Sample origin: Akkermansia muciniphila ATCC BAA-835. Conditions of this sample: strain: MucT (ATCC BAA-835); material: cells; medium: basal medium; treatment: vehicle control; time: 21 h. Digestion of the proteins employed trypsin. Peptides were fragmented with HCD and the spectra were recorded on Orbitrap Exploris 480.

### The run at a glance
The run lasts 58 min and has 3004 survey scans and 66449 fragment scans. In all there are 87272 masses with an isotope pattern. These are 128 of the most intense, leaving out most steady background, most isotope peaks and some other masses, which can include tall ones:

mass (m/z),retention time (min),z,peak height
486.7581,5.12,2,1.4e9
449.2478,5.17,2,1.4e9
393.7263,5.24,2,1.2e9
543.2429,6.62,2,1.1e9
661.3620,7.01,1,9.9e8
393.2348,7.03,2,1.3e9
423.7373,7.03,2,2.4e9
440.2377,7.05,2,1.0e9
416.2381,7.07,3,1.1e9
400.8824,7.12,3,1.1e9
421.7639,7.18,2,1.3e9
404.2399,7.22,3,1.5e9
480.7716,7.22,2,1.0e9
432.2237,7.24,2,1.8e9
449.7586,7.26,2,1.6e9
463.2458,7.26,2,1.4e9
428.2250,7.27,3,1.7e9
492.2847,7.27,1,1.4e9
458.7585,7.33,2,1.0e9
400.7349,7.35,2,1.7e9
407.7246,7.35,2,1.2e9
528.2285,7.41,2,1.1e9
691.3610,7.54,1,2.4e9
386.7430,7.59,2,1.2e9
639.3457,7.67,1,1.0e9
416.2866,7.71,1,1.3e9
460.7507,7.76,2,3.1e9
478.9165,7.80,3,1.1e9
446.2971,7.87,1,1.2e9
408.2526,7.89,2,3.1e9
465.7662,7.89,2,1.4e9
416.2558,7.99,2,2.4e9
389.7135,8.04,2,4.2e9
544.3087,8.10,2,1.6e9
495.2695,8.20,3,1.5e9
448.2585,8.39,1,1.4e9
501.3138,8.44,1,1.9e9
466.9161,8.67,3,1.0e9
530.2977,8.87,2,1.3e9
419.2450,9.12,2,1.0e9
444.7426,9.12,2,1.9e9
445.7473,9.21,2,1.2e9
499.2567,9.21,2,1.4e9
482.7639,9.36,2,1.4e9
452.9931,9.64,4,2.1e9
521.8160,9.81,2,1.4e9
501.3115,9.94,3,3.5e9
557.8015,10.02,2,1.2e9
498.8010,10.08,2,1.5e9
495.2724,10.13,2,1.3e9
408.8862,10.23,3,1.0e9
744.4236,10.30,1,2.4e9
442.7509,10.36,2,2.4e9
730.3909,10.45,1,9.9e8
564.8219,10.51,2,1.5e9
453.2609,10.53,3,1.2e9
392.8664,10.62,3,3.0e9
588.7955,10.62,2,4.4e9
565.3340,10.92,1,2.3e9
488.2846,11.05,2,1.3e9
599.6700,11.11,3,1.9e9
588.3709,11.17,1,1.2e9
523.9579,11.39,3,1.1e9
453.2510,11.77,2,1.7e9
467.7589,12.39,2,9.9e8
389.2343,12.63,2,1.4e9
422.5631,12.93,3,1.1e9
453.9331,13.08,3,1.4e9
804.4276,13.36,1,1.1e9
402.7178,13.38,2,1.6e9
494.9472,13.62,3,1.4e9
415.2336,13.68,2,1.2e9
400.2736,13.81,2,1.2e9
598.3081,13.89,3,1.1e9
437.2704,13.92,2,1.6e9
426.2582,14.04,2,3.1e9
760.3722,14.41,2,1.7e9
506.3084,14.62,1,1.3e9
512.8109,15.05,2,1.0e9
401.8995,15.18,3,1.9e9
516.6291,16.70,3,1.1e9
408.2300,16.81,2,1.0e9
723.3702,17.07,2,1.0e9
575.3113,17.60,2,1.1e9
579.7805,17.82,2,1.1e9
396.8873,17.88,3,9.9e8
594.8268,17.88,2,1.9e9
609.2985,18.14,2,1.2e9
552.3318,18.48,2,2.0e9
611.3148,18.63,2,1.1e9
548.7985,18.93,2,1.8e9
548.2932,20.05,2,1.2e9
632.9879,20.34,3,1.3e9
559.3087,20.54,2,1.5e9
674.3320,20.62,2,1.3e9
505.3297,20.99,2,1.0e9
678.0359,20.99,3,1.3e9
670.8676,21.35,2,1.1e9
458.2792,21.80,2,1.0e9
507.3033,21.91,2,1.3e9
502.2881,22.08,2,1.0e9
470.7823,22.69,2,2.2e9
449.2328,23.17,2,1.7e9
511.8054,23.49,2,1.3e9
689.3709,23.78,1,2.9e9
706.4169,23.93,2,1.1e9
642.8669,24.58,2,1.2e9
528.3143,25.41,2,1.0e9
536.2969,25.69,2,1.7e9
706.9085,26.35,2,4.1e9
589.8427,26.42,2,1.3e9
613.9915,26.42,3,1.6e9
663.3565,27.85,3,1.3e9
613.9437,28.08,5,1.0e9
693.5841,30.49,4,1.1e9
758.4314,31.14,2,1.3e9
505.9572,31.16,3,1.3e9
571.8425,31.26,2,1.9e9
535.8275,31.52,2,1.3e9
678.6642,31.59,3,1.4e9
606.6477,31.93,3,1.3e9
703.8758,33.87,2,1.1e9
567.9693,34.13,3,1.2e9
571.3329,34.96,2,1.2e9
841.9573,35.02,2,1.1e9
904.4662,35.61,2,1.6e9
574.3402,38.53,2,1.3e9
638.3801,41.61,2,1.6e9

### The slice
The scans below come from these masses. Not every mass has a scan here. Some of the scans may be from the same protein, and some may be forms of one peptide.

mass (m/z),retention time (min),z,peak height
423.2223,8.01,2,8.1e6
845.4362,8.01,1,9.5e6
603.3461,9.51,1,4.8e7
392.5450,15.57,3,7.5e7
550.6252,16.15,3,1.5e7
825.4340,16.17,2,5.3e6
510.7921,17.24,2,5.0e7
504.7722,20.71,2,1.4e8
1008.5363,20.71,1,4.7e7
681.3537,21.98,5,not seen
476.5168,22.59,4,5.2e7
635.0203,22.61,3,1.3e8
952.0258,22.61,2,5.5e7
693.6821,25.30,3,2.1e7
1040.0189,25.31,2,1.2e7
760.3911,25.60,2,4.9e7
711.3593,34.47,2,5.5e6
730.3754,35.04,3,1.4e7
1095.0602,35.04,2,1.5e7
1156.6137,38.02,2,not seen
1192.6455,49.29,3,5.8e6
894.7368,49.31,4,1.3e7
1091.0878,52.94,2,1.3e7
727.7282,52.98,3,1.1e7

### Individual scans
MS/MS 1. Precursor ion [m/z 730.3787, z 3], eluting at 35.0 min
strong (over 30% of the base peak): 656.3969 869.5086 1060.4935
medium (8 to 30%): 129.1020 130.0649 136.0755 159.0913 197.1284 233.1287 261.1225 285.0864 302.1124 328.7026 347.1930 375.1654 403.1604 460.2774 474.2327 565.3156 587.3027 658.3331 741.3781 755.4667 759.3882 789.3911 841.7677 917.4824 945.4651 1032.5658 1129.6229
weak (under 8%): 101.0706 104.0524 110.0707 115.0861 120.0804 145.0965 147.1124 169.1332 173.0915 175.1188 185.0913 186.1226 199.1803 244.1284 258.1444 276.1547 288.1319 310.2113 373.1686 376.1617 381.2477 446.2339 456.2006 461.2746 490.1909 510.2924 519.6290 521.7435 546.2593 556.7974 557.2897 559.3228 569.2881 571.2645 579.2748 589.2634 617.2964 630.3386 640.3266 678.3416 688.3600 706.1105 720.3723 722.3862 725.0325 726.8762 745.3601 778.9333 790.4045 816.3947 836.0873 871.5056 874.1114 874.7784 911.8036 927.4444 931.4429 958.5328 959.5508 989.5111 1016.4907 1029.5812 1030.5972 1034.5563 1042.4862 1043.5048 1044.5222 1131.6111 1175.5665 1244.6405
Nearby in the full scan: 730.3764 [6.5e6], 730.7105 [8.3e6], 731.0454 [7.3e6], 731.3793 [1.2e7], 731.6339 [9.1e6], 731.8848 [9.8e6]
Peptide: KDETLATWDPYNVPVIAEK
Posterior probability: 99%
Annotated peaks: 147.1124 -> y1 +K | 276.1547 -> y2 +E | 347.1930 -> y3 +A | 460.2774 -> y4 +I | 656.3969 -> y6 +PV | 328.7026 -> y6^2+ | 755.4667 -> y7 +V | 869.5086 -> y8 +N | 1032.5658 -> y9 +Y | 1129.6229 -> y10 +P | 565.3156 -> y10^2+ | 1244.6405 -> y11 +D | 244.1284 -> b2 +KD | 373.1686 -> b3 +E | 587.3027 -> b5 +TL | 658.3331 -> b6 +A | 759.3882 -> b7 +T | 945.4651 -> b8 +W | 1060.4935 -> b9 +D | 579.2748 -> b10^2+ +P | 129.1020 -> y1-18 | 258.1444 -> y2-18 | 556.7974 -> y10-17^2+ | 569.2881 -> b5-18 | 640.3266 -> b6-18 | 741.3781 -> b7-18 | 1042.4862 -> b9-18 | 521.7435 -> b9-18^2+ | 145.0965 -> internal AT-28 | 169.1332 -> internal VP-28 | 173.0915 -> internal AT | 197.1284 -> internal VP | 233.1287 -> internal PY-28 | 261.1225 -> internal PY | 288.1319 -> internal TW | 302.1124 -> internal WD | 310.2113 -> internal PVI | 375.1654 -> internal PYN | 381.2477 -> internal PVIA | 403.1604 -> internal TWD | 474.2327 -> internal PYNV | 490.1909 -> internal DPYN | 510.2924 -> internal PVIAE | 136.0755 -> immonium Y | 159.0913 -> immonium W

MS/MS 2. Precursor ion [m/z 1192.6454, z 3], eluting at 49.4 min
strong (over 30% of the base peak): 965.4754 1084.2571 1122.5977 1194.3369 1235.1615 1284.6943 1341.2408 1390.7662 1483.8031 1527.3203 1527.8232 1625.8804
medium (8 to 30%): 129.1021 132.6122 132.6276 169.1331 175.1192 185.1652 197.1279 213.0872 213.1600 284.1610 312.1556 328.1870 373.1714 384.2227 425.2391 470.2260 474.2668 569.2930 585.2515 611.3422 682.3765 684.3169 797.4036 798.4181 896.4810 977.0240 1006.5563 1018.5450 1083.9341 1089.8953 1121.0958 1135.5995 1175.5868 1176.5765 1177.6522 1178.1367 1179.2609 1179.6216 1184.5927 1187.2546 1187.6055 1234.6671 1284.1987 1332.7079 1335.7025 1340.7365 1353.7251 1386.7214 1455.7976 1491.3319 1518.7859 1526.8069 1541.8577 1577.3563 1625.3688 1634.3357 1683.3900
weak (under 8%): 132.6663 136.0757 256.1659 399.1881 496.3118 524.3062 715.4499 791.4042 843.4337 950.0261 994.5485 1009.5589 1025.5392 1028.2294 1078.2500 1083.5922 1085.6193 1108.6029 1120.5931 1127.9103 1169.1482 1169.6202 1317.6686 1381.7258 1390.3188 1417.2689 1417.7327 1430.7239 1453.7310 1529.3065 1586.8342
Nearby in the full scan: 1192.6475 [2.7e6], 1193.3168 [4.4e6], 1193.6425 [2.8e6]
Peptide: IVDPVSGEVIVDINDLINEKQAEQLEKIGIER
Posterior probability: 90%
Annotated peaks: 175.1192 -> y1 +R | 474.2668 -> y4 +GIE | 715.4499 -> y6 +KI | 1085.6193 -> y9 +QLE | 1541.8577 -> y13 | 1120.5931 -> y19^2+ | 1234.6671 -> y21^2+ +DI | 1284.1987 -> y22^2+ +V | 1340.7365 -> y23^2+ +I | 1526.8069 -> y27^2+ | 1083.5922 -> y29^3+ +PV | 213.1600 -> b2 +IV | 328.1870 -> b3 +D | 425.2391 -> b4 +P | 524.3062 -> b5 +V | 611.3422 -> b6 +S | 797.4036 -> b8 +GE | 896.4810 -> b9 +V | 1009.5589 -> b10 +I | 1108.6029 -> b11 +V | 1381.7258 -> y24-17^2+ | 185.1652 -> a2 | 496.3118 -> a5 | 1083.9341 -> y29^3+ 13C | 1121.0958 -> y19^2+ 13C | 1235.1615 -> y21^2+ 13C

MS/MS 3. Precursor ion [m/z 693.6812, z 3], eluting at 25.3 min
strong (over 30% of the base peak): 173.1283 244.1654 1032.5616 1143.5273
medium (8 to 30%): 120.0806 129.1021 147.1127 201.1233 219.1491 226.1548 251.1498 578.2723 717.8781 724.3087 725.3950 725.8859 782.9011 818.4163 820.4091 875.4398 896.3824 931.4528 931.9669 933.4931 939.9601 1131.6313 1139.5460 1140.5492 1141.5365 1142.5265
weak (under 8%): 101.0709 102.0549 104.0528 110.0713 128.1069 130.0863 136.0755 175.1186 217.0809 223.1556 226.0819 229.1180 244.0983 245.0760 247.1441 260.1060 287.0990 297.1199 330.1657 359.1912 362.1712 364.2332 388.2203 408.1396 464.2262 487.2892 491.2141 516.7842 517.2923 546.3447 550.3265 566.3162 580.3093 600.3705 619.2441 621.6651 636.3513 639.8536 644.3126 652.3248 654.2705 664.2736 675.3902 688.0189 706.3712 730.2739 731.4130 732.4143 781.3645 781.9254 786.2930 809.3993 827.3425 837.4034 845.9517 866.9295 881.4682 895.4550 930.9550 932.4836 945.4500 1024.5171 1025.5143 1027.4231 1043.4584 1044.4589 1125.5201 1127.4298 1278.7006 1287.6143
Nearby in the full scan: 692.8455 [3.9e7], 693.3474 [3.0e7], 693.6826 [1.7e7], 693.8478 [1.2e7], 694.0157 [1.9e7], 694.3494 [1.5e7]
Peptide: TVENADGNFVVLNKNCSVR
Posterior probability: 99%
Annotated peaks: 175.1186 -> y1 +R | 464.2262 -> y4 +CSV | 578.2723 -> y5 +N | 706.3712 -> y6 +K | 820.4091 -> y7 +N | 933.4931 -> y8 +L | 1032.5616 -> y9 +V | 516.7842 -> y9^2+ | 1131.6313 -> y10 +V | 566.3162 -> y10^2+ | 1278.7006 -> y11 +F | 639.8536 -> y11^2+ | 782.9011 -> y14^2+ +DGN | 818.4163 -> y15^2+ +A | 875.4398 -> y16^2+ +N | 939.9601 -> y17^2+ +E | 201.1233 -> b2 +TV | 330.1657 -> b3 +E | 866.9295 -> y16-17^2+ | 930.9550 -> y17-18^2+ | 931.4528 -> y17-17^2+ | 173.1283 -> a2 | 229.1180 -> internal VE | 287.0990 -> internal DGN | 102.0549 -> immonium E | 120.0806 -> immonium F
Probable second peptide in the scan: VFDEYMLKDPK, charge 2, m/z 692.85; its peaks: 147.1127 -> y1 | 244.1654 -> y2 | 247.1441 -> b2 | 359.1912 -> y3 | 362.1712 -> b3 | 487.2892 -> y4 | 491.2141 -> b4 | 600.3705 -> y5 | 731.4130 -> y6

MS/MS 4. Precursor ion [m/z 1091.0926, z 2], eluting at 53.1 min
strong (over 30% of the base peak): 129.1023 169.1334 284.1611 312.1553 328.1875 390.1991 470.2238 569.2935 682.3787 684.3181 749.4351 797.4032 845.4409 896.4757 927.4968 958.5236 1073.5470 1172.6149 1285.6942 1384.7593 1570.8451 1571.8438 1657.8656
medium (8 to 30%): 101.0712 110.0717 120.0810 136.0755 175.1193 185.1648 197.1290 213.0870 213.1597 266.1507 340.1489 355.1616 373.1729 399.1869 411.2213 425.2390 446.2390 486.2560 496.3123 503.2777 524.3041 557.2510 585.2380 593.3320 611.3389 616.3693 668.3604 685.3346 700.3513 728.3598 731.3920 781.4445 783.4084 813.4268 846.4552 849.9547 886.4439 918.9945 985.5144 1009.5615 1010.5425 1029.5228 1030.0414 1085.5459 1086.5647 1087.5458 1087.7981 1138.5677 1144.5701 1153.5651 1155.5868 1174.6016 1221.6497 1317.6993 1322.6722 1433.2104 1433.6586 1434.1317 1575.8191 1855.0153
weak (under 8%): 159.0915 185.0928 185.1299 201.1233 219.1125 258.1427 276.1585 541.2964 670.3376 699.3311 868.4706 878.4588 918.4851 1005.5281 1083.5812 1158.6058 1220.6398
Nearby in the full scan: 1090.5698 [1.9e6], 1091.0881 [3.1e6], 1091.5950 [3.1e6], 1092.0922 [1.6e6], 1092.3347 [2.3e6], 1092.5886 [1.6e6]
Relative to scan 2, this peptide measures about 1394.74 Da lighter. Recurring here: scan 2's b2, b3, b4, b5, b6, b8, b9 and b10.
Peptide: IVDPVSGEVIVDINDLINEK
Posterior probability: 99%
Annotated peaks: 276.1585 -> y2 +EK | 390.1991 -> y3 +N | 503.2777 -> y4 +I | 616.3693 -> y5 +L | 731.3920 -> y6 +D | 845.4409 -> y7 +N | 958.5236 -> y8 +I | 1073.5470 -> y9 +D | 1172.6149 -> y10 +V | 1285.6942 -> y11 +I | 1384.7593 -> y12 +V | 1570.8451 -> y14 +GE | 1657.8656 -> y15 +S | 927.4968 -> y17^2+ +PV | 213.1597 -> b2 +IV | 328.1875 -> b3 +D | 425.2390 -> b4 +P | 524.3041 -> b5 +V | 611.3389 -> b6 +S | 668.3604 -> b7 +G | 797.4032 -> b8 +E | 896.4757 -> b9 +V | 1009.5615 -> b10 +I | 129.1023 -> y1-18 | 258.1427 -> y2-18 | 373.1729 -> y3-17 | 486.2560 -> y4-17 | 1155.5868 -> y10-17 | 918.4851 -> y17-18^2+ | 918.9945 -> y17-17^2+ | 593.3320 -> b6-18 | 878.4588 -> b9-18 | 185.1648 -> a2 | 496.3123 -> a5 | 169.1334 -> internal PV-28 | 185.0928 -> internal DP-28 | 197.1290 -> internal PV | 213.0870 -> internal DP | 266.1507 -> internal PVS-18 | 284.1611 -> internal PVS | 312.1553 -> internal VDP | 399.1869 -> internal DPVS | 411.2213 -> internal VDPV | 470.2238 -> internal PVSGE | 569.2935 -> internal PVSGEV | 1571.8438 -> y14 13C

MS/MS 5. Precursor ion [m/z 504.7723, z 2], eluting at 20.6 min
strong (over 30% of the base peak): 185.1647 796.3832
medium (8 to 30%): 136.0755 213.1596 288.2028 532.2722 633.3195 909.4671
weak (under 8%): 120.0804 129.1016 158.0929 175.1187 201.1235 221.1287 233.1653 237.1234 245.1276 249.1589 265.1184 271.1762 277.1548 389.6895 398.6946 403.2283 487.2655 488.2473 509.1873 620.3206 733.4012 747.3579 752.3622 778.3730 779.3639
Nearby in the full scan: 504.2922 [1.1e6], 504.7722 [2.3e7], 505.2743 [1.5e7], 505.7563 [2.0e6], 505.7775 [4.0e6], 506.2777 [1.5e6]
Peptide: VIYTEDLR
Posterior probability: 99%
Annotated peaks: 175.1187 -> y1 +R | 288.2028 -> y2 +L | 403.2283 -> y3 +D | 532.2722 -> y4 +E | 633.3195 -> y5 +T | 796.3832 -> y6 +Y | 398.6946 -> y6^2+ | 909.4671 -> y7 +I | 213.1596 -> b2 +VI | 158.0929 -> y1-17 | 271.1762 -> y2-17 | 778.3730 -> y6-18 | 779.3639 -> y6-17 | 389.6895 -> y6-18^2+ | 185.1647 -> a2 | 237.1234 -> internal YT-28 | 249.1589 -> internal IY-28 | 265.1184 -> internal YT | 277.1548 -> internal IY | 509.1873 -> internal YTED | 136.0755 -> immonium Y

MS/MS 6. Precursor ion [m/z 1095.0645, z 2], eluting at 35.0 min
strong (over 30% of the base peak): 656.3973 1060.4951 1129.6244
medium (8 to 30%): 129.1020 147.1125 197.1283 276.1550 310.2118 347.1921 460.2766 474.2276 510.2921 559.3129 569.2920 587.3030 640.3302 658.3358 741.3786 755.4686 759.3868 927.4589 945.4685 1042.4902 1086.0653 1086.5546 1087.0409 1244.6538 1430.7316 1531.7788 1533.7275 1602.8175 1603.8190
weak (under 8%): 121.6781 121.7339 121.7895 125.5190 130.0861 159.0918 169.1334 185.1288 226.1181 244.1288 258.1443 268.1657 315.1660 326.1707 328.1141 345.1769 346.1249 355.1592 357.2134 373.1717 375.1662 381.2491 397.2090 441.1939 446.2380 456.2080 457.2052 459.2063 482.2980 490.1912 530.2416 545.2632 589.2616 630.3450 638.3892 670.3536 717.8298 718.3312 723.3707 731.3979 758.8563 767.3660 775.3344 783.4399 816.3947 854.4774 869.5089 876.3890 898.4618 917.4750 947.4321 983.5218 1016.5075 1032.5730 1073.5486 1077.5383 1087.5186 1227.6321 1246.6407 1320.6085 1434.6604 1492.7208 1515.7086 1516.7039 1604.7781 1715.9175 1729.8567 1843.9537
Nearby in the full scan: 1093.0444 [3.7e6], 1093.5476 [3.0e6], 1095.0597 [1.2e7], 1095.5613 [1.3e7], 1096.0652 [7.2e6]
The same neutral mass as scan 1, in a different charge state and at about the same time. Shared peaks include scan 1's y3, y4, y6, y7, y8, y9, y10 and y11.
Peptide: KDETLATWDPYNVPVIAEK
Posterior probability: 99%
Annotated peaks: 147.1125 -> y1 +K | 276.1550 -> y2 +E | 347.1921 -> y3 +A | 460.2766 -> y4 +I | 656.3973 -> y6 +PV | 755.4686 -> y7 +V | 869.5089 -> y8 +N | 1032.5730 -> y9 +Y | 1129.6244 -> y10 +P | 1244.6538 -> y11 +D | 1430.7316 -> y12 +W | 1531.7788 -> y13 +T | 1602.8175 -> y14 +A | 244.1288 -> b2 +KD | 373.1717 -> b3 +E | 587.3030 -> b5 +TL | 658.3358 -> b6 +A | 759.3868 -> b7 +T | 945.4685 -> b8 +W | 1060.4951 -> b9 +D | 1320.6085 -> b11 +PY | 1434.6604 -> b12 +N | 717.8298 -> b12^2+ | 1533.7275 -> b13 +V | 767.3660 -> b13^2+ | 1729.8567 -> b15 +PV | 129.1020 -> y1-18 | 130.0861 -> y1-17 | 258.1443 -> y2-18 | 638.3892 -> y6-18 | 1227.6321 -> y11-17 | 226.1181 -> b2-18 | 355.1592 -> b3-18 | 456.2080 -> b4-18 | 569.2920 -> b5-18 | 640.3302 -> b6-18 | 741.3786 -> b7-18 | 927.4589 -> b8-18 | 1042.4902 -> b9-18 | 1515.7086 -> b13-18 | 1516.7039 -> b13-17 | 758.8563 -> b13-17^2+ | 345.1769 -> a3 | 559.3129 -> a5 | 630.3450 -> a6 | 731.3979 -> a7 | 917.4750 -> a8 | 1086.5546 -> precursor-17^2+ | 169.1334 -> internal VP-28 | 185.1288 -> internal LA | 197.1283 -> internal VP | 310.2118 -> internal PVI | 328.1141 -> internal DET-18 | 346.1249 -> internal DET | 375.1662 -> internal PYN | 381.2491 -> internal PVIA | 459.2063 -> internal DETL | 490.1912 -> internal DPYN | 510.2921 -> internal PVIAE | 670.3536 -> internal PYNVPV | 159.0918 -> immonium W | 718.3312 -> b12^2+ 13C | 1603.8190 -> y14 13C

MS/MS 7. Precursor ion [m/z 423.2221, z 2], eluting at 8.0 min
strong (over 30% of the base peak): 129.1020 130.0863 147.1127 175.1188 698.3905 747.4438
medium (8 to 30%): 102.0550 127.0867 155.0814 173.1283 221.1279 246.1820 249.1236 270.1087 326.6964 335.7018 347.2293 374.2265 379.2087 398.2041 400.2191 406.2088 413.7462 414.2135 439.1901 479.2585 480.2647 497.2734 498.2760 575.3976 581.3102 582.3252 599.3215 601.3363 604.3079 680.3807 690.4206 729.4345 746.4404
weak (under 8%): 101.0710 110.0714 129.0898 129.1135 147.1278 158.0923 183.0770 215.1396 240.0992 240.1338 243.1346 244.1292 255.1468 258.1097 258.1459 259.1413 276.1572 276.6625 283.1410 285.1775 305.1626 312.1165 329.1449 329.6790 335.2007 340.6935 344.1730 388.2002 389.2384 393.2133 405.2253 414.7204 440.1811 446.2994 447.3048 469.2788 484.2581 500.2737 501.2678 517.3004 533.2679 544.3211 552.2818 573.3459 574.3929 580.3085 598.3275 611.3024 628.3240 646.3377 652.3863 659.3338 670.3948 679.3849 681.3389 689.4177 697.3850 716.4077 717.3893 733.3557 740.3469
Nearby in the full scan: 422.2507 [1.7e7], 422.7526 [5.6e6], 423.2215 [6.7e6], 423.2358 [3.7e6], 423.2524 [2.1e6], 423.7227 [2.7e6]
Peptide: QAEQLEK
Posterior probability: 99%
Annotated peaks: 147.1127 -> y1 +K | 276.1572 -> y2 +E | 389.2384 -> y3 +L | 517.3004 -> y4 +Q | 646.3377 -> y5 +E | 717.3893 -> y6 +A | 329.1449 -> b3 +QAE | 129.1020 -> y1-18 | 130.0863 -> y1-17 | 258.1459 -> y2-18 | 500.2737 -> y4-17 | 628.3240 -> y5-18 | 183.0770 -> b2-17 | 312.1165 -> b3-17 | 439.1901 -> b4-18 | 440.1811 -> b4-17 | 552.2818 -> b5-18 | 101.0710 -> a1 | 414.2135 -> precursor-18^2+ | 102.0550 -> immonium E

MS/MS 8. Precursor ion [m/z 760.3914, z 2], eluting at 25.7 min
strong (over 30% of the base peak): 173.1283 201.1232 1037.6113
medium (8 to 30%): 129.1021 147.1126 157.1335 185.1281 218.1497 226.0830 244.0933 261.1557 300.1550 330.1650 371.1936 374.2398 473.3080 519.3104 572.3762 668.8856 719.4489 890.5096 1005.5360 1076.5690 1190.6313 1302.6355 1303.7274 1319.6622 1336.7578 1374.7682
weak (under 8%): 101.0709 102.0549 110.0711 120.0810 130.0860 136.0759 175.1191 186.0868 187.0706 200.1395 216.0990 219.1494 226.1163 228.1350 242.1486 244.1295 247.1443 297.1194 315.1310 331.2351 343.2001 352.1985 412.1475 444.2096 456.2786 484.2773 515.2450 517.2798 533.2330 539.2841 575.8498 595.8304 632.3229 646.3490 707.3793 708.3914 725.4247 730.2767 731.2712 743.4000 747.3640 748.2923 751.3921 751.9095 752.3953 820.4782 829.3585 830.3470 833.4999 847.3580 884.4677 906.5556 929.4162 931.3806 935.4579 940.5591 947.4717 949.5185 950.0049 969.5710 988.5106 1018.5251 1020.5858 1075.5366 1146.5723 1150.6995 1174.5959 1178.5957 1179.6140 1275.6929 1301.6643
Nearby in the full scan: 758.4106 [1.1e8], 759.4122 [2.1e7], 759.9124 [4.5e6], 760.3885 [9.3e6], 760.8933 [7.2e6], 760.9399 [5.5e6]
Compared with scan 3, the neutral mass is about 559.25 Da lighter. Shared peaks include that scan's b2 and b3. Moved by the same mass: that scan's y6 to 147.1126 (y1 here), y7 to 261.1557 (y2 here), y8 to 374.2398 (y3 here), y9 to 473.3080 (y4 here), y10 to 572.3762 (y5 here).
Peptide: TVENADGNFVVLNK
Posterior probability: 99%
Annotated peaks: 147.1126 -> y1 +K | 261.1557 -> y2 +N | 374.2398 -> y3 +L | 473.3080 -> y4 +V | 572.3762 -> y5 +V | 719.4489 -> y6 +F | 890.5096 -> y8 +GN | 1005.5360 -> y9 +D | 1076.5690 -> y10 +A | 1319.6622 -> y12 +EN | 201.1232 -> b2 +TV | 330.1650 -> b3 +E | 444.2096 -> b4 +N | 515.2450 -> b5 +A | 129.1021 -> y1-18 | 130.0860 -> y1-17 | 244.1295 -> y2-17 | 456.2786 -> y4-17 | 988.5106 -> y9-17 | 1302.6355 -> y12-17 | 931.3806 -> b9-17 | 173.1283 -> a2 | 751.3921 -> precursor-18^2+ | 186.0868 -> internal NA | 187.0706 -> internal AD | 200.1395 -> internal LN-28 | 216.0990 -> internal EN-28 | 219.1494 -> internal FV-28 | 226.0830 -> internal EN-18 | 228.1350 -> internal LN | 244.0933 -> internal EN | 247.1443 -> internal FV | 297.1194 -> internal ENA-18 | 315.1310 -> internal ENA | 102.0549 -> immonium E | 120.0810 -> immonium F
Probable second peptide in the scan: AIGELPPRDQLLAK, charge 2, m/z 760.94; its peaks: 185.1281 -> b2 | 218.1497 -> y2 | 242.1486 -> b3 | 331.2351 -> y3 | 371.1936 -> b4 | 484.2773 -> b5 | 940.5591 -> y8 | 1037.6113 -> y9 | 1150.6995 -> y10 | 1336.7578 -> y12 | 1374.7682 -> b13

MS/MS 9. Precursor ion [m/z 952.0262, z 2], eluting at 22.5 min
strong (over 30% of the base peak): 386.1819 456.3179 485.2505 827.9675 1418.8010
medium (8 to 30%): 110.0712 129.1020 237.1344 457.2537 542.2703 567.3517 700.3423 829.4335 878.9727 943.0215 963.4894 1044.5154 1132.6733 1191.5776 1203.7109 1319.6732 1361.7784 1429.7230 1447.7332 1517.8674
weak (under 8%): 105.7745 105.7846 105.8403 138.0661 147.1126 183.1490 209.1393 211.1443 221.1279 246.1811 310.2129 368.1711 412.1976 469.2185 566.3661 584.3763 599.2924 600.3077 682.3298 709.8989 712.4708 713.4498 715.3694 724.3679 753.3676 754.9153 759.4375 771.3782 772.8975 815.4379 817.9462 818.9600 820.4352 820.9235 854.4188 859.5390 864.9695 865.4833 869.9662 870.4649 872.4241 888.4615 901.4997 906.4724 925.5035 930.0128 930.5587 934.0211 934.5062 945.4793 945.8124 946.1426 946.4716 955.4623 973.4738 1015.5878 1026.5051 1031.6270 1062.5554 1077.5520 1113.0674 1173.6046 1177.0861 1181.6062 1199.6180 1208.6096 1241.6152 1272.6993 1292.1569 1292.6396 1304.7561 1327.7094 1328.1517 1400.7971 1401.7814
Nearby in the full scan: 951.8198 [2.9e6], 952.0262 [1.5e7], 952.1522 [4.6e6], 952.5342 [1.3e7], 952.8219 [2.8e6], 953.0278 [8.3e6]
Peptide: TFHVGGTATTAFKQPIVK
Posterior probability: 99%
Annotated peaks: 147.1126 -> y1 +K | 246.1811 -> y2 +V | 456.3179 -> y4 +PI | 584.3763 -> y5 +Q | 712.4708 -> y6 +K | 859.5390 -> y7 +F | 1031.6270 -> y9 +TA | 1132.6733 -> y10 +T | 1203.7109 -> y11 +A | 1304.7561 -> y12 +T | 1361.7784 -> y13 +G | 1418.8010 -> y14 +G | 709.8989 -> y14^2+ | 1517.8674 -> y15 +V | 759.4375 -> y15^2+ | 827.9675 -> y16^2+ +H | 901.4997 -> y17^2+ +F | 386.1819 -> b3 +TFH | 485.2505 -> b4 +V | 542.2703 -> b5 +G | 599.2924 -> b6 +G | 700.3423 -> b7 +T | 771.3782 -> b8 +A | 872.4241 -> b9 +T | 973.4738 -> b10 +T | 1044.5154 -> b11 +A | 1191.5776 -> b12 +F | 1319.6732 -> b13 +K | 1447.7332 -> b14 +Q | 724.3679 -> b14^2+ | 772.8975 -> b15^2+ +P | 829.4335 -> b16^2+ +I | 878.9727 -> b17^2+ +V | 129.1020 -> y1-18 | 567.3517 -> y5-17 | 1400.7971 -> y14-18 | 1401.7814 -> y14-17 | 818.9600 -> y16-18^2+ | 368.1711 -> b3-18 | 682.3298 -> b7-18 | 753.3676 -> b8-18 | 854.4188 -> b9-18 | 955.4623 -> b10-18 | 1026.5051 -> b11-18 | 1429.7230 -> b14-18 | 715.3694 -> b14-18^2+ | 820.4352 -> b16-18^2+ | 820.9235 -> b16-17^2+ | 869.9662 -> b17-18^2+ | 870.4649 -> b17-17^2+ | 221.1279 -> a2 | 457.2537 -> a4 | 945.4793 -> a10 | 943.0215 -> precursor-18^2+ | 183.1490 -> internal PI-28 | 209.1393 -> internal HV-28 | 211.1443 -> internal PI | 237.1344 -> internal HV | 310.2129 -> internal PIV | 110.0712 -> immonium H

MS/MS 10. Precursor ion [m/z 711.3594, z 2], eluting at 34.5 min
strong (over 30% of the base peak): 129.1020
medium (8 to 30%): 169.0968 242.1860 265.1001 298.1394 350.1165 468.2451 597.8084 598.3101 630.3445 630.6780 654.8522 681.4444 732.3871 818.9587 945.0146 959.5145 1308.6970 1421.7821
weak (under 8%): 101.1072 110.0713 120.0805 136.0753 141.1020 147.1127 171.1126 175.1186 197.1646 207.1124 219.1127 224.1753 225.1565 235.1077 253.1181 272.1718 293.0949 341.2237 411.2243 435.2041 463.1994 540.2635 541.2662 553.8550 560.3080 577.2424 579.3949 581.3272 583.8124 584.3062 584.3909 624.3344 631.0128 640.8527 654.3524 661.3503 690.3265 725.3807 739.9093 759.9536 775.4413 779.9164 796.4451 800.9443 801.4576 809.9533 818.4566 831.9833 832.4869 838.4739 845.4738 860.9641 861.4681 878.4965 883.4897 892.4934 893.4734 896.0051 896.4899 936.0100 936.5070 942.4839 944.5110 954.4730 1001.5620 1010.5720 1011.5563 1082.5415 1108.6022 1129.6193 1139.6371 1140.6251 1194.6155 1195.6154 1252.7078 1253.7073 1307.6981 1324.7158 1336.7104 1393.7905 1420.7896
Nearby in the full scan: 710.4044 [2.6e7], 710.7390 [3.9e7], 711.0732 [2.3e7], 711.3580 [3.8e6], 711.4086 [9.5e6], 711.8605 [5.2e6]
Peptide: (+26)-CYGLNLATGQEVK
Posterior probability: 90%
Annotated peaks: 147.1127 -> y1 +K | 560.3080 -> y5 | 661.3503 -> y6 +T | 732.3871 -> y7 +A | 845.4738 -> y8 +L | 959.5145 -> y9 +N | 1129.6193 -> y11 +GL | 293.0949 -> b2 +(+26)-CY | 350.1165 -> b3 +G | 463.1994 -> b4 +L | 577.2424 -> b5 +N | 690.3265 -> b6 +L | 129.1020 -> y1-18 | 942.4839 -> y9-17 | 265.1001 -> a2 | 435.2041 -> a4 | 101.1072 -> immonium K | 136.0753 -> immonium Y

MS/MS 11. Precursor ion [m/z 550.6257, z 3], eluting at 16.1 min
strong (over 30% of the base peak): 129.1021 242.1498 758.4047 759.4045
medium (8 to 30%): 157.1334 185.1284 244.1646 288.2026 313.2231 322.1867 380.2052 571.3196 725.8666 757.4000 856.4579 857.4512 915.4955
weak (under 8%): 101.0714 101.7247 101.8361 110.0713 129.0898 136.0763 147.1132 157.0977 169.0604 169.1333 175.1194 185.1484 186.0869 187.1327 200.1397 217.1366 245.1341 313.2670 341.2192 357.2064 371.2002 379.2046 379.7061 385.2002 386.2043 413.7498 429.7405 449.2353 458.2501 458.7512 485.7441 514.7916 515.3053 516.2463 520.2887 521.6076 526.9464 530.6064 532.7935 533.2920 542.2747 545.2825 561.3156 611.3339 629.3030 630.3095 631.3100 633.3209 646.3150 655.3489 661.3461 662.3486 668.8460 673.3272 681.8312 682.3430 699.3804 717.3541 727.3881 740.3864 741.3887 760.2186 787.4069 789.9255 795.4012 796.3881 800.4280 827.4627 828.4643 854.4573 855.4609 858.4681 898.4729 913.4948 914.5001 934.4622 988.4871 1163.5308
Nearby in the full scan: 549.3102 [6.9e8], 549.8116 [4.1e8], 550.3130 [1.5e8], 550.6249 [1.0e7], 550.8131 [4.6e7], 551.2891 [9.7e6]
Compared with scan 5, the neutral mass is about 641.33 Da heavier. Recurring here: scan 5's y1, y2, y5 and y6.
Peptide: AKNDGRVIYTEDLR
Posterior probability: 90%
Annotated peaks: 175.1194 -> y1 +R | 288.2026 -> y2 +L | 633.3209 -> y5 +TED | 796.3881 -> y6 +Y | 611.3339 -> y10^2+ | 668.8460 -> y11^2+ +D | 725.8666 -> y12^2+ +N | 789.9255 -> y13^2+ +K | 526.9464 -> y13^3+ | 200.1397 -> b2 +AK | 371.2002 -> b7^2+ | 681.8312 -> b12^2+ | 386.2043 -> y3-17 | 717.3541 -> y12-17^2+ | 673.3272 -> b12-17^2+ | 136.0763 -> immonium Y
Probable second peptide in the scan: ALGVPMREPK, charge 2, m/z 549.31; its peaks: 147.1132 -> y1 | 185.1284 -> b2 | 242.1498 -> b3 | 244.1646 -> y2 | 341.2192 -> b4 | 757.4000 -> y6 | 854.4573 -> b8 | 913.4948 -> y8

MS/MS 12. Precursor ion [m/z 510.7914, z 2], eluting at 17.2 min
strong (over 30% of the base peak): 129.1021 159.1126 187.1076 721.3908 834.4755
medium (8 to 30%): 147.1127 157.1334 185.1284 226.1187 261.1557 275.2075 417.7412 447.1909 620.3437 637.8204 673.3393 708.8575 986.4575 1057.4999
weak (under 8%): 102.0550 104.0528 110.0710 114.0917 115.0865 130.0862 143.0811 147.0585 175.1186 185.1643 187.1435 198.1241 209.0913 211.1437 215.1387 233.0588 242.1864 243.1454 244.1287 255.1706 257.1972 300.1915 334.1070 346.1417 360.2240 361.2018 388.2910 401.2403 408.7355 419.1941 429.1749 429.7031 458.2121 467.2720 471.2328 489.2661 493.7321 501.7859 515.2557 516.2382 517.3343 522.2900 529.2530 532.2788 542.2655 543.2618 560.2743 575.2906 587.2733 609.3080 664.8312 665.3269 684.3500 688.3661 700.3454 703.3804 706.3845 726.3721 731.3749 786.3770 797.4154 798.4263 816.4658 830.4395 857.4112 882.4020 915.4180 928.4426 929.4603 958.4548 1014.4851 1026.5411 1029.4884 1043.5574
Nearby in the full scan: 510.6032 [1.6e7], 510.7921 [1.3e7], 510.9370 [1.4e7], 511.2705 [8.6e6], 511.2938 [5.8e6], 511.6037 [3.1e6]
Peptide: SVLTCELKK
Posterior probability: 99%
Annotated peaks: 147.1127 -> y1 +K | 275.2075 -> y2 +K | 388.2910 -> y3 +L | 517.3343 -> y4 +E | 620.3437 -> y5 +C | 721.3908 -> y6 +T | 361.2018 -> y6^2+ | 834.4755 -> y7 +L | 417.7412 -> y7^2+ | 467.2720 -> y8^2+ +V | 187.1076 -> b2 +SV | 300.1915 -> b3 +L | 401.2403 -> b4 +T | 129.1021 -> y1-18 | 130.0862 -> y1-17 | 257.1972 -> y2-18 | 703.3804 -> y6-18 | 816.4658 -> y7-18 | 408.7355 -> y7-18^2+ | 159.1126 -> a2 | 501.7859 -> precursor-18^2+ | 187.1435 -> internal LT-28 | 215.1387 -> internal LT | 233.0588 -> internal CE | 242.1864 -> internal LK | 334.1070 -> internal TCE | 346.1417 -> internal CEL | 447.1909 -> internal LTCE | 102.0550 -> immonium E

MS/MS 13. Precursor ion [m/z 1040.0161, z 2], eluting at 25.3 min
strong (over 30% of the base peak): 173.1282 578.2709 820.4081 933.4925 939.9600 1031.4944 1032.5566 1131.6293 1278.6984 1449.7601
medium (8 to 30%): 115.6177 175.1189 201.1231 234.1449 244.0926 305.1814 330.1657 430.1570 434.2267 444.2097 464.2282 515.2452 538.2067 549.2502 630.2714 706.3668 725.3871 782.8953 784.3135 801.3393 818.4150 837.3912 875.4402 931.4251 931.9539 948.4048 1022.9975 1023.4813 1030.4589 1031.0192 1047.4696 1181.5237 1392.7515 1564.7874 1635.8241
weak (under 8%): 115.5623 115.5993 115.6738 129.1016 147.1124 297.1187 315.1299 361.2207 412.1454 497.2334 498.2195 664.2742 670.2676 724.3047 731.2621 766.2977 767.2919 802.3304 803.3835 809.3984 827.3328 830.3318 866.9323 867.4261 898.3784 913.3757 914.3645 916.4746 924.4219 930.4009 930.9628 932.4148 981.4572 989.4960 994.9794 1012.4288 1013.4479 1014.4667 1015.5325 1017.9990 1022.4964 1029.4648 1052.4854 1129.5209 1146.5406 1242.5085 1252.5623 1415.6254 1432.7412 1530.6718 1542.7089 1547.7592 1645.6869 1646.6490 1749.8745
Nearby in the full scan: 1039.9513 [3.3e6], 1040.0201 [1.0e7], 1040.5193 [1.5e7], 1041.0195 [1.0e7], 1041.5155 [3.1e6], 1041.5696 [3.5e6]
Same neutral mass as scan 3, in a different charge state and at about the same time. Recurring here: that scan's y8, y9, y10, y11, y14^2+, y15^2+, y16^2+ and y17^2+.
Peptide: TVENADGNFVVLNKNCSVR
Posterior probability: 99%
Annotated peaks: 175.1189 -> y1 +R | 361.2207 -> y3 +SV | 464.2282 -> y4 +C | 578.2709 -> y5 +N | 706.3668 -> y6 +K | 820.4081 -> y7 +N | 933.4925 -> y8 +L | 1032.5566 -> y9 +V | 1131.6293 -> y10 +V | 1278.6984 -> y11 +F | 1392.7515 -> y12 +N | 1449.7601 -> y13 +G | 725.3871 -> y13^2+ | 1564.7874 -> y14 +D | 782.8953 -> y14^2+ | 1635.8241 -> y15 +A | 818.4150 -> y15^2+ | 1749.8745 -> y16 +N | 875.4402 -> y16^2+ | 939.9600 -> y17^2+ +E | 989.4960 -> y18^2+ +V | 201.1231 -> b2 +TV | 330.1657 -> b3 +E | 444.2097 -> b4 +N | 515.2452 -> b5 +A | 630.2714 -> b6 +D | 801.3393 -> b8 +GN | 948.4048 -> b9 +F | 1047.4696 -> b10 +V | 1146.5406 -> b11 +V | 803.3835 -> y7-17 | 916.4746 -> y8-17 | 1015.5325 -> y9-17 | 1432.7412 -> y13-17 | 1547.7592 -> y14-17 | 866.9323 -> y16-17^2+ | 497.2334 -> b5-18 | 498.2195 -> b5-17 | 670.2676 -> b7-17 | 784.3135 -> b8-17 | 930.4009 -> b9-18 | 1029.4648 -> b10-18 | 1129.5209 -> b11-17 | 173.1282 -> a2 | 1031.0192 -> precursor-18^2+ | 1031.4944 -> precursor-17^2+ | 244.0926 -> internal EN | 297.1187 -> internal ENA-18 | 315.1299 -> internal ENA | 430.1570 -> internal ENAD | 867.4261 -> y16-17^2+ 13C

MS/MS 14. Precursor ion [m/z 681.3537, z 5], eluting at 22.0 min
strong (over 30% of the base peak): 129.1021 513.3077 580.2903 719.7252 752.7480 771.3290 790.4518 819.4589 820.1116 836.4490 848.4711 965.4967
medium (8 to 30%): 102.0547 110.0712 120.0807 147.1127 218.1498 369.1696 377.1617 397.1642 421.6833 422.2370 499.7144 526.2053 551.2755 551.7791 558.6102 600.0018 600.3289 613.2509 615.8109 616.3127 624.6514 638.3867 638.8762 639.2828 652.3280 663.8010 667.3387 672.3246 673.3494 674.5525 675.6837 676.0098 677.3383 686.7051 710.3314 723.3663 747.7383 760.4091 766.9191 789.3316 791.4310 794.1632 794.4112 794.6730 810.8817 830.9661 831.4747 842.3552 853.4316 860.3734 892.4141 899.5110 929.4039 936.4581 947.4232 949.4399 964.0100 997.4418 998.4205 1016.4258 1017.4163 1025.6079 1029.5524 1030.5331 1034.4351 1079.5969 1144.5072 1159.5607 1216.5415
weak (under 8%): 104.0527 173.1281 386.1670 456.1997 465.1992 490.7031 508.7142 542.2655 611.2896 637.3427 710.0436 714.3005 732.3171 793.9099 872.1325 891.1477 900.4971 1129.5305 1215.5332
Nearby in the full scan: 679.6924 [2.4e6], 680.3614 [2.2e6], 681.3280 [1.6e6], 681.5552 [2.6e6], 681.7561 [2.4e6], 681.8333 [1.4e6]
Peptide: ETDRETGASSLVVMEHKQELHPQVVIRDAK
Posterior probability: 99%
Annotated peaks: 147.1127 -> y1 +K | 218.1498 -> y2 +A | 1025.6079 -> y9 | 513.3077 -> y9^2+ | 638.3867 -> y11^2+ +LH | 766.9191 -> y13^2+ +QE | 830.9661 -> y14^2+ +K | 899.5110 -> y15^2+ +H | 600.0018 -> y15^3+ | 964.0100 -> y16^2+ +E | 1029.5524 -> y17^2+ +M | 686.7051 -> y17^3+ | 719.7252 -> y18^3+ +V | 752.7480 -> y19^3+ +V | 790.4518 -> y20^3+ +L | 819.4589 -> y21^3+ +S | 848.4711 -> y22^3+ +S | 872.1325 -> y23^3+ +A | 891.1477 -> y24^3+ +G | 732.3171 -> b6 | 789.3316 -> b7 +G | 860.3734 -> b8 +A | 947.4232 -> b9 +S | 1034.4351 -> b10 +S | 129.1021 -> y1-18 | 613.2509 -> b5-18 | 714.3005 -> b6-18 | 771.3290 -> b7-18 | 386.1670 -> b7-18^2+ | 842.3552 -> b8-18 | 421.6833 -> b8-18^2+ | 929.4039 -> b9-18 | 465.1992 -> b9-18^2+ | 1016.4258 -> b10-18 | 1017.4163 -> b10-17 | 508.7142 -> b10-18^2+ | 1129.5305 -> b11-18 | 102.0547 -> a1 | 104.0527 -> immonium M | 110.0712 -> immonium H | 831.4747 -> y14^2+ 13C

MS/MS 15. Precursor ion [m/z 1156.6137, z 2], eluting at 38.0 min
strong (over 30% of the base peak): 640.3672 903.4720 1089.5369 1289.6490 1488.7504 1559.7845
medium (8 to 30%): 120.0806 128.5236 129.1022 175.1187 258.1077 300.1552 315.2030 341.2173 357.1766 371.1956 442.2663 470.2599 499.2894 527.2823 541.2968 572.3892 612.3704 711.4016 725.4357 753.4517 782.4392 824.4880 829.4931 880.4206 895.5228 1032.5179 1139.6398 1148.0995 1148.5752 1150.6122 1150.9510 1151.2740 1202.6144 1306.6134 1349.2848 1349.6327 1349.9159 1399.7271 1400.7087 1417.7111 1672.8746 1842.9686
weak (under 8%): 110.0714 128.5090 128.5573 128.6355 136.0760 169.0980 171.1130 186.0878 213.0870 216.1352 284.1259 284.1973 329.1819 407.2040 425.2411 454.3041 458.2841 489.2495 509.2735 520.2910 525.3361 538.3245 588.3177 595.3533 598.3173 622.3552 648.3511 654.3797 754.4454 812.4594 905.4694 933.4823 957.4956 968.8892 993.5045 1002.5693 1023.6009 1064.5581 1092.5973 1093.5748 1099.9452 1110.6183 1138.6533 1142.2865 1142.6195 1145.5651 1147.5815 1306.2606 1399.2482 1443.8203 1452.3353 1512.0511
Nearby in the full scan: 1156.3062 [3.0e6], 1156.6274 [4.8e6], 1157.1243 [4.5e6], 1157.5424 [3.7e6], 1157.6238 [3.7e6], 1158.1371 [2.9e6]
Peptide: IGEAVGIIAAQSIGEPGTQLTMR
Posterior probability: 99%
Annotated peaks: 175.1187 -> y1 +R | 407.2040 -> y3 +TM | 520.2910 -> y4 +L | 648.3511 -> y5 +Q | 903.4720 -> y8 +PGT | 1032.5179 -> y9 +E | 1089.5369 -> y10 +G | 1202.6144 -> y11 +I | 1289.6490 -> y12 +S | 1417.7111 -> y13 +Q | 1488.7504 -> y14 +A | 1559.7845 -> y15 +A | 1672.8746 -> y16 +I | 1842.9686 -> y18 +GI | 171.1130 -> b2 +IG | 300.1552 -> b3 +E | 371.1956 -> b4 +A | 470.2599 -> b5 +V | 527.2823 -> b6 +G | 640.3672 -> b7 +I | 753.4517 -> b8 +I | 824.4880 -> b9 +A | 895.5228 -> b10 +A | 1110.6183 -> b12 +QS | 509.2735 -> b6-18 | 622.3552 -> b7-18 | 1092.5973 -> b12-18 | 442.2663 -> a5 | 499.2894 -> a6 | 612.3704 -> a7 | 1148.0995 -> precursor-17^2+ | 258.1077 -> internal GEA | 284.1259 -> internal GEP | 284.1973 -> internal GII | 329.1819 -> internal QSI | 341.2173 -> internal AVGI | 357.1766 -> internal GEAV | 598.3173 -> internal PGTQLT

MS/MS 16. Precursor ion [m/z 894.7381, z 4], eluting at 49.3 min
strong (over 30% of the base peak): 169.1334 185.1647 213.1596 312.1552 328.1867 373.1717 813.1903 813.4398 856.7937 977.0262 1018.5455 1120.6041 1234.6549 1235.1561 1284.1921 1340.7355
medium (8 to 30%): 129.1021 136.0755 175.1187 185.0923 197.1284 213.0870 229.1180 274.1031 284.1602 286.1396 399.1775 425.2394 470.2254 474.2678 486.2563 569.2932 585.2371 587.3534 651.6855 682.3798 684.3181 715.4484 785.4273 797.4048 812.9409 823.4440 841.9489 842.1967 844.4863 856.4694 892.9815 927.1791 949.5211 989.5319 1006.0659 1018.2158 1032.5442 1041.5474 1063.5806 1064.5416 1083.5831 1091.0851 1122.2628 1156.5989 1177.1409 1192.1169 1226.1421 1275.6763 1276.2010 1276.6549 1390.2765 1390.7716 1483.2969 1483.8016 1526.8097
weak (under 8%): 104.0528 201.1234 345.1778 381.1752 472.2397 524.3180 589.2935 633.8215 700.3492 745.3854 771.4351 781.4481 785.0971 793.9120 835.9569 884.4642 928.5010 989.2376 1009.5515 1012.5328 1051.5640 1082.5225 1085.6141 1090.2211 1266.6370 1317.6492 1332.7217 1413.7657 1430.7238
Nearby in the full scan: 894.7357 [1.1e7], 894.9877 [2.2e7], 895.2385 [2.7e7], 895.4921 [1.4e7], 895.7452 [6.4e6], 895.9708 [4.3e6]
The same neutral mass as scan 2, in a different charge state and at about the same time. Recurring here: scan 2's y4, y6, y19^2+, y21^2+, y22^2+, y23^2+, y27^2+ and y29^3+.
Peptide: IVDPVSGEVIVDINDLINEKQAEQLEKIGIER
Posterior probability: 99%
Annotated peaks: 175.1187 -> y1 +R | 474.2678 -> y4 +GIE | 587.3534 -> y5 +I | 715.4484 -> y6 +K | 844.4863 -> y7 +E | 1413.7657 -> y12 | 771.4351 -> y13^2+ +K | 835.9569 -> y14^2+ +E | 892.9815 -> y15^2+ +N | 949.5211 -> y16^2+ +I | 1006.0659 -> y17^2+ +L | 1063.5806 -> y18^2+ +D | 1120.6041 -> y19^2+ +N | 1177.1409 -> y20^2+ +I | 785.0971 -> y20^3+ | 1234.6549 -> y21^2+ +D | 823.4440 -> y21^3+ | 1284.1921 -> y22^2+ +V | 856.4694 -> y22^3+ | 1340.7355 -> y23^2+ +I | 1390.2765 -> y24^2+ +V | 927.1791 -> y24^3+ | 1483.2969 -> y26^2+ +GE | 1526.8097 -> y27^2+ +S | 1018.2158 -> y27^3+ | 1083.5831 -> y29^3+ +PV | 812.9409 -> y29^4+ | 213.1596 -> b2 +IV | 328.1867 -> b3 +D | 425.2394 -> b4 +P | 797.4048 -> b8 | 1009.5515 -> b10 +VI | 884.4642 -> y15-17^2+ | 1226.1421 -> y21-17^2+ | 1275.6763 -> y22-17^2+ | 185.1647 -> a2 | 169.1334 -> internal PV-28 | 185.0923 -> internal DP-28 | 197.1284 -> internal PV | 201.1234 -> internal EV-28 | 213.0870 -> internal DP | 229.1180 -> internal EV | 274.1031 -> internal SGE | 284.1602 -> internal PVS | 286.1396 -> internal GEV | 312.1552 -> internal VDP | 373.1717 -> internal VSGE | 470.2254 -> internal PVSGE | 569.2932 -> internal PVSGEV | 785.4273 -> y20^3+ 13C | 813.1903 -> y29^4+ 13C | 813.4398 -> y29^4+ 13C2 | 1018.5455 -> y27^3+ 13C | 1235.1561 -> y21^2+ 13C | 1390.7716 -> y24^2+ 13C | 1483.8016 -> y26^2+ 13C
Probable second peptide in the scan: LLGEGGFAYSSLAMVEPGIVGVLYEENQEHIKK, charge 4, m/z 895.21; its peaks: 745.3854 -> b8 | 1082.5225 -> b11 | 1266.6370 -> b13 | 1317.6492 -> y10 | 1430.7238 -> y11

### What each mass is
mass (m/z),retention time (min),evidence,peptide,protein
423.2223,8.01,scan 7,QAEQLEK,rpoC
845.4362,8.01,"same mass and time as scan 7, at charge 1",QAEQLEK,rpoC
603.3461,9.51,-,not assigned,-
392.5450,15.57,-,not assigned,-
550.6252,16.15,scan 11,AKNDGRVIYTEDLR,rpoC
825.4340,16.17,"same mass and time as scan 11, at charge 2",AKNDGRVIYTEDLR,rpoC
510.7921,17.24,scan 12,SVLTCELKK,rpoC
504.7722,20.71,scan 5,VIYTEDLR,rpoC
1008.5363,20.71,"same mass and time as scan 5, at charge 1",VIYTEDLR,rpoC
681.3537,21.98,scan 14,ETDRETGASSLVVMEHKQELHPQVVIRDAK,rpoC
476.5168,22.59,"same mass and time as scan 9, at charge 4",TFHVGGTATTAFKQPIVK,rpoC
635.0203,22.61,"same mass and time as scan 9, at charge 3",TFHVGGTATTAFKQPIVK,rpoC
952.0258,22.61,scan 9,TFHVGGTATTAFKQPIVK,rpoC
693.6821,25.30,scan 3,TVENADGNFVVLNKNCSVR,rpoC
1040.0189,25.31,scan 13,TVENADGNFVVLNKNCSVR,rpoC
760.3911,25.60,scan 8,TVENADGNFVVLNK,rpoC
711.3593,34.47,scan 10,(+26)-CYGLNLATGQEVK,rpoC
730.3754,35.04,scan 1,KDETLATWDPYNVPVIAEK,rpoC
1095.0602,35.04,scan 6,KDETLATWDPYNVPVIAEK,rpoC
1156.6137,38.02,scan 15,IGEAVGIIAAQSIGEPGTQLTMR,rpoC
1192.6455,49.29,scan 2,IVDPVSGEVIVDINDLINEKQAEQLEKIGIER,rpoC
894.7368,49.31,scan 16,IVDPVSGEVIVDINDLINEKQAEQLEKIGIER,rpoC
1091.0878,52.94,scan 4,IVDPVSGEVIVDINDLINEK,rpoC
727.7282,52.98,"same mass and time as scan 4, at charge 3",IVDPVSGEVIVDINDLINEK,rpoC

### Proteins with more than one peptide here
- Scans 1, 2, 3, 4, 5, 6, 7, 8, 9, 10, 11, 12, 13, 14, 15 and 16: 13 peptides of DNA-directed RNA polymerase subunit beta' (rpoC, B2UQY1). These scans cover residues 850-881, 886-894, 900-986, 1016-1034 and 1052-1081 of its 1398 residues.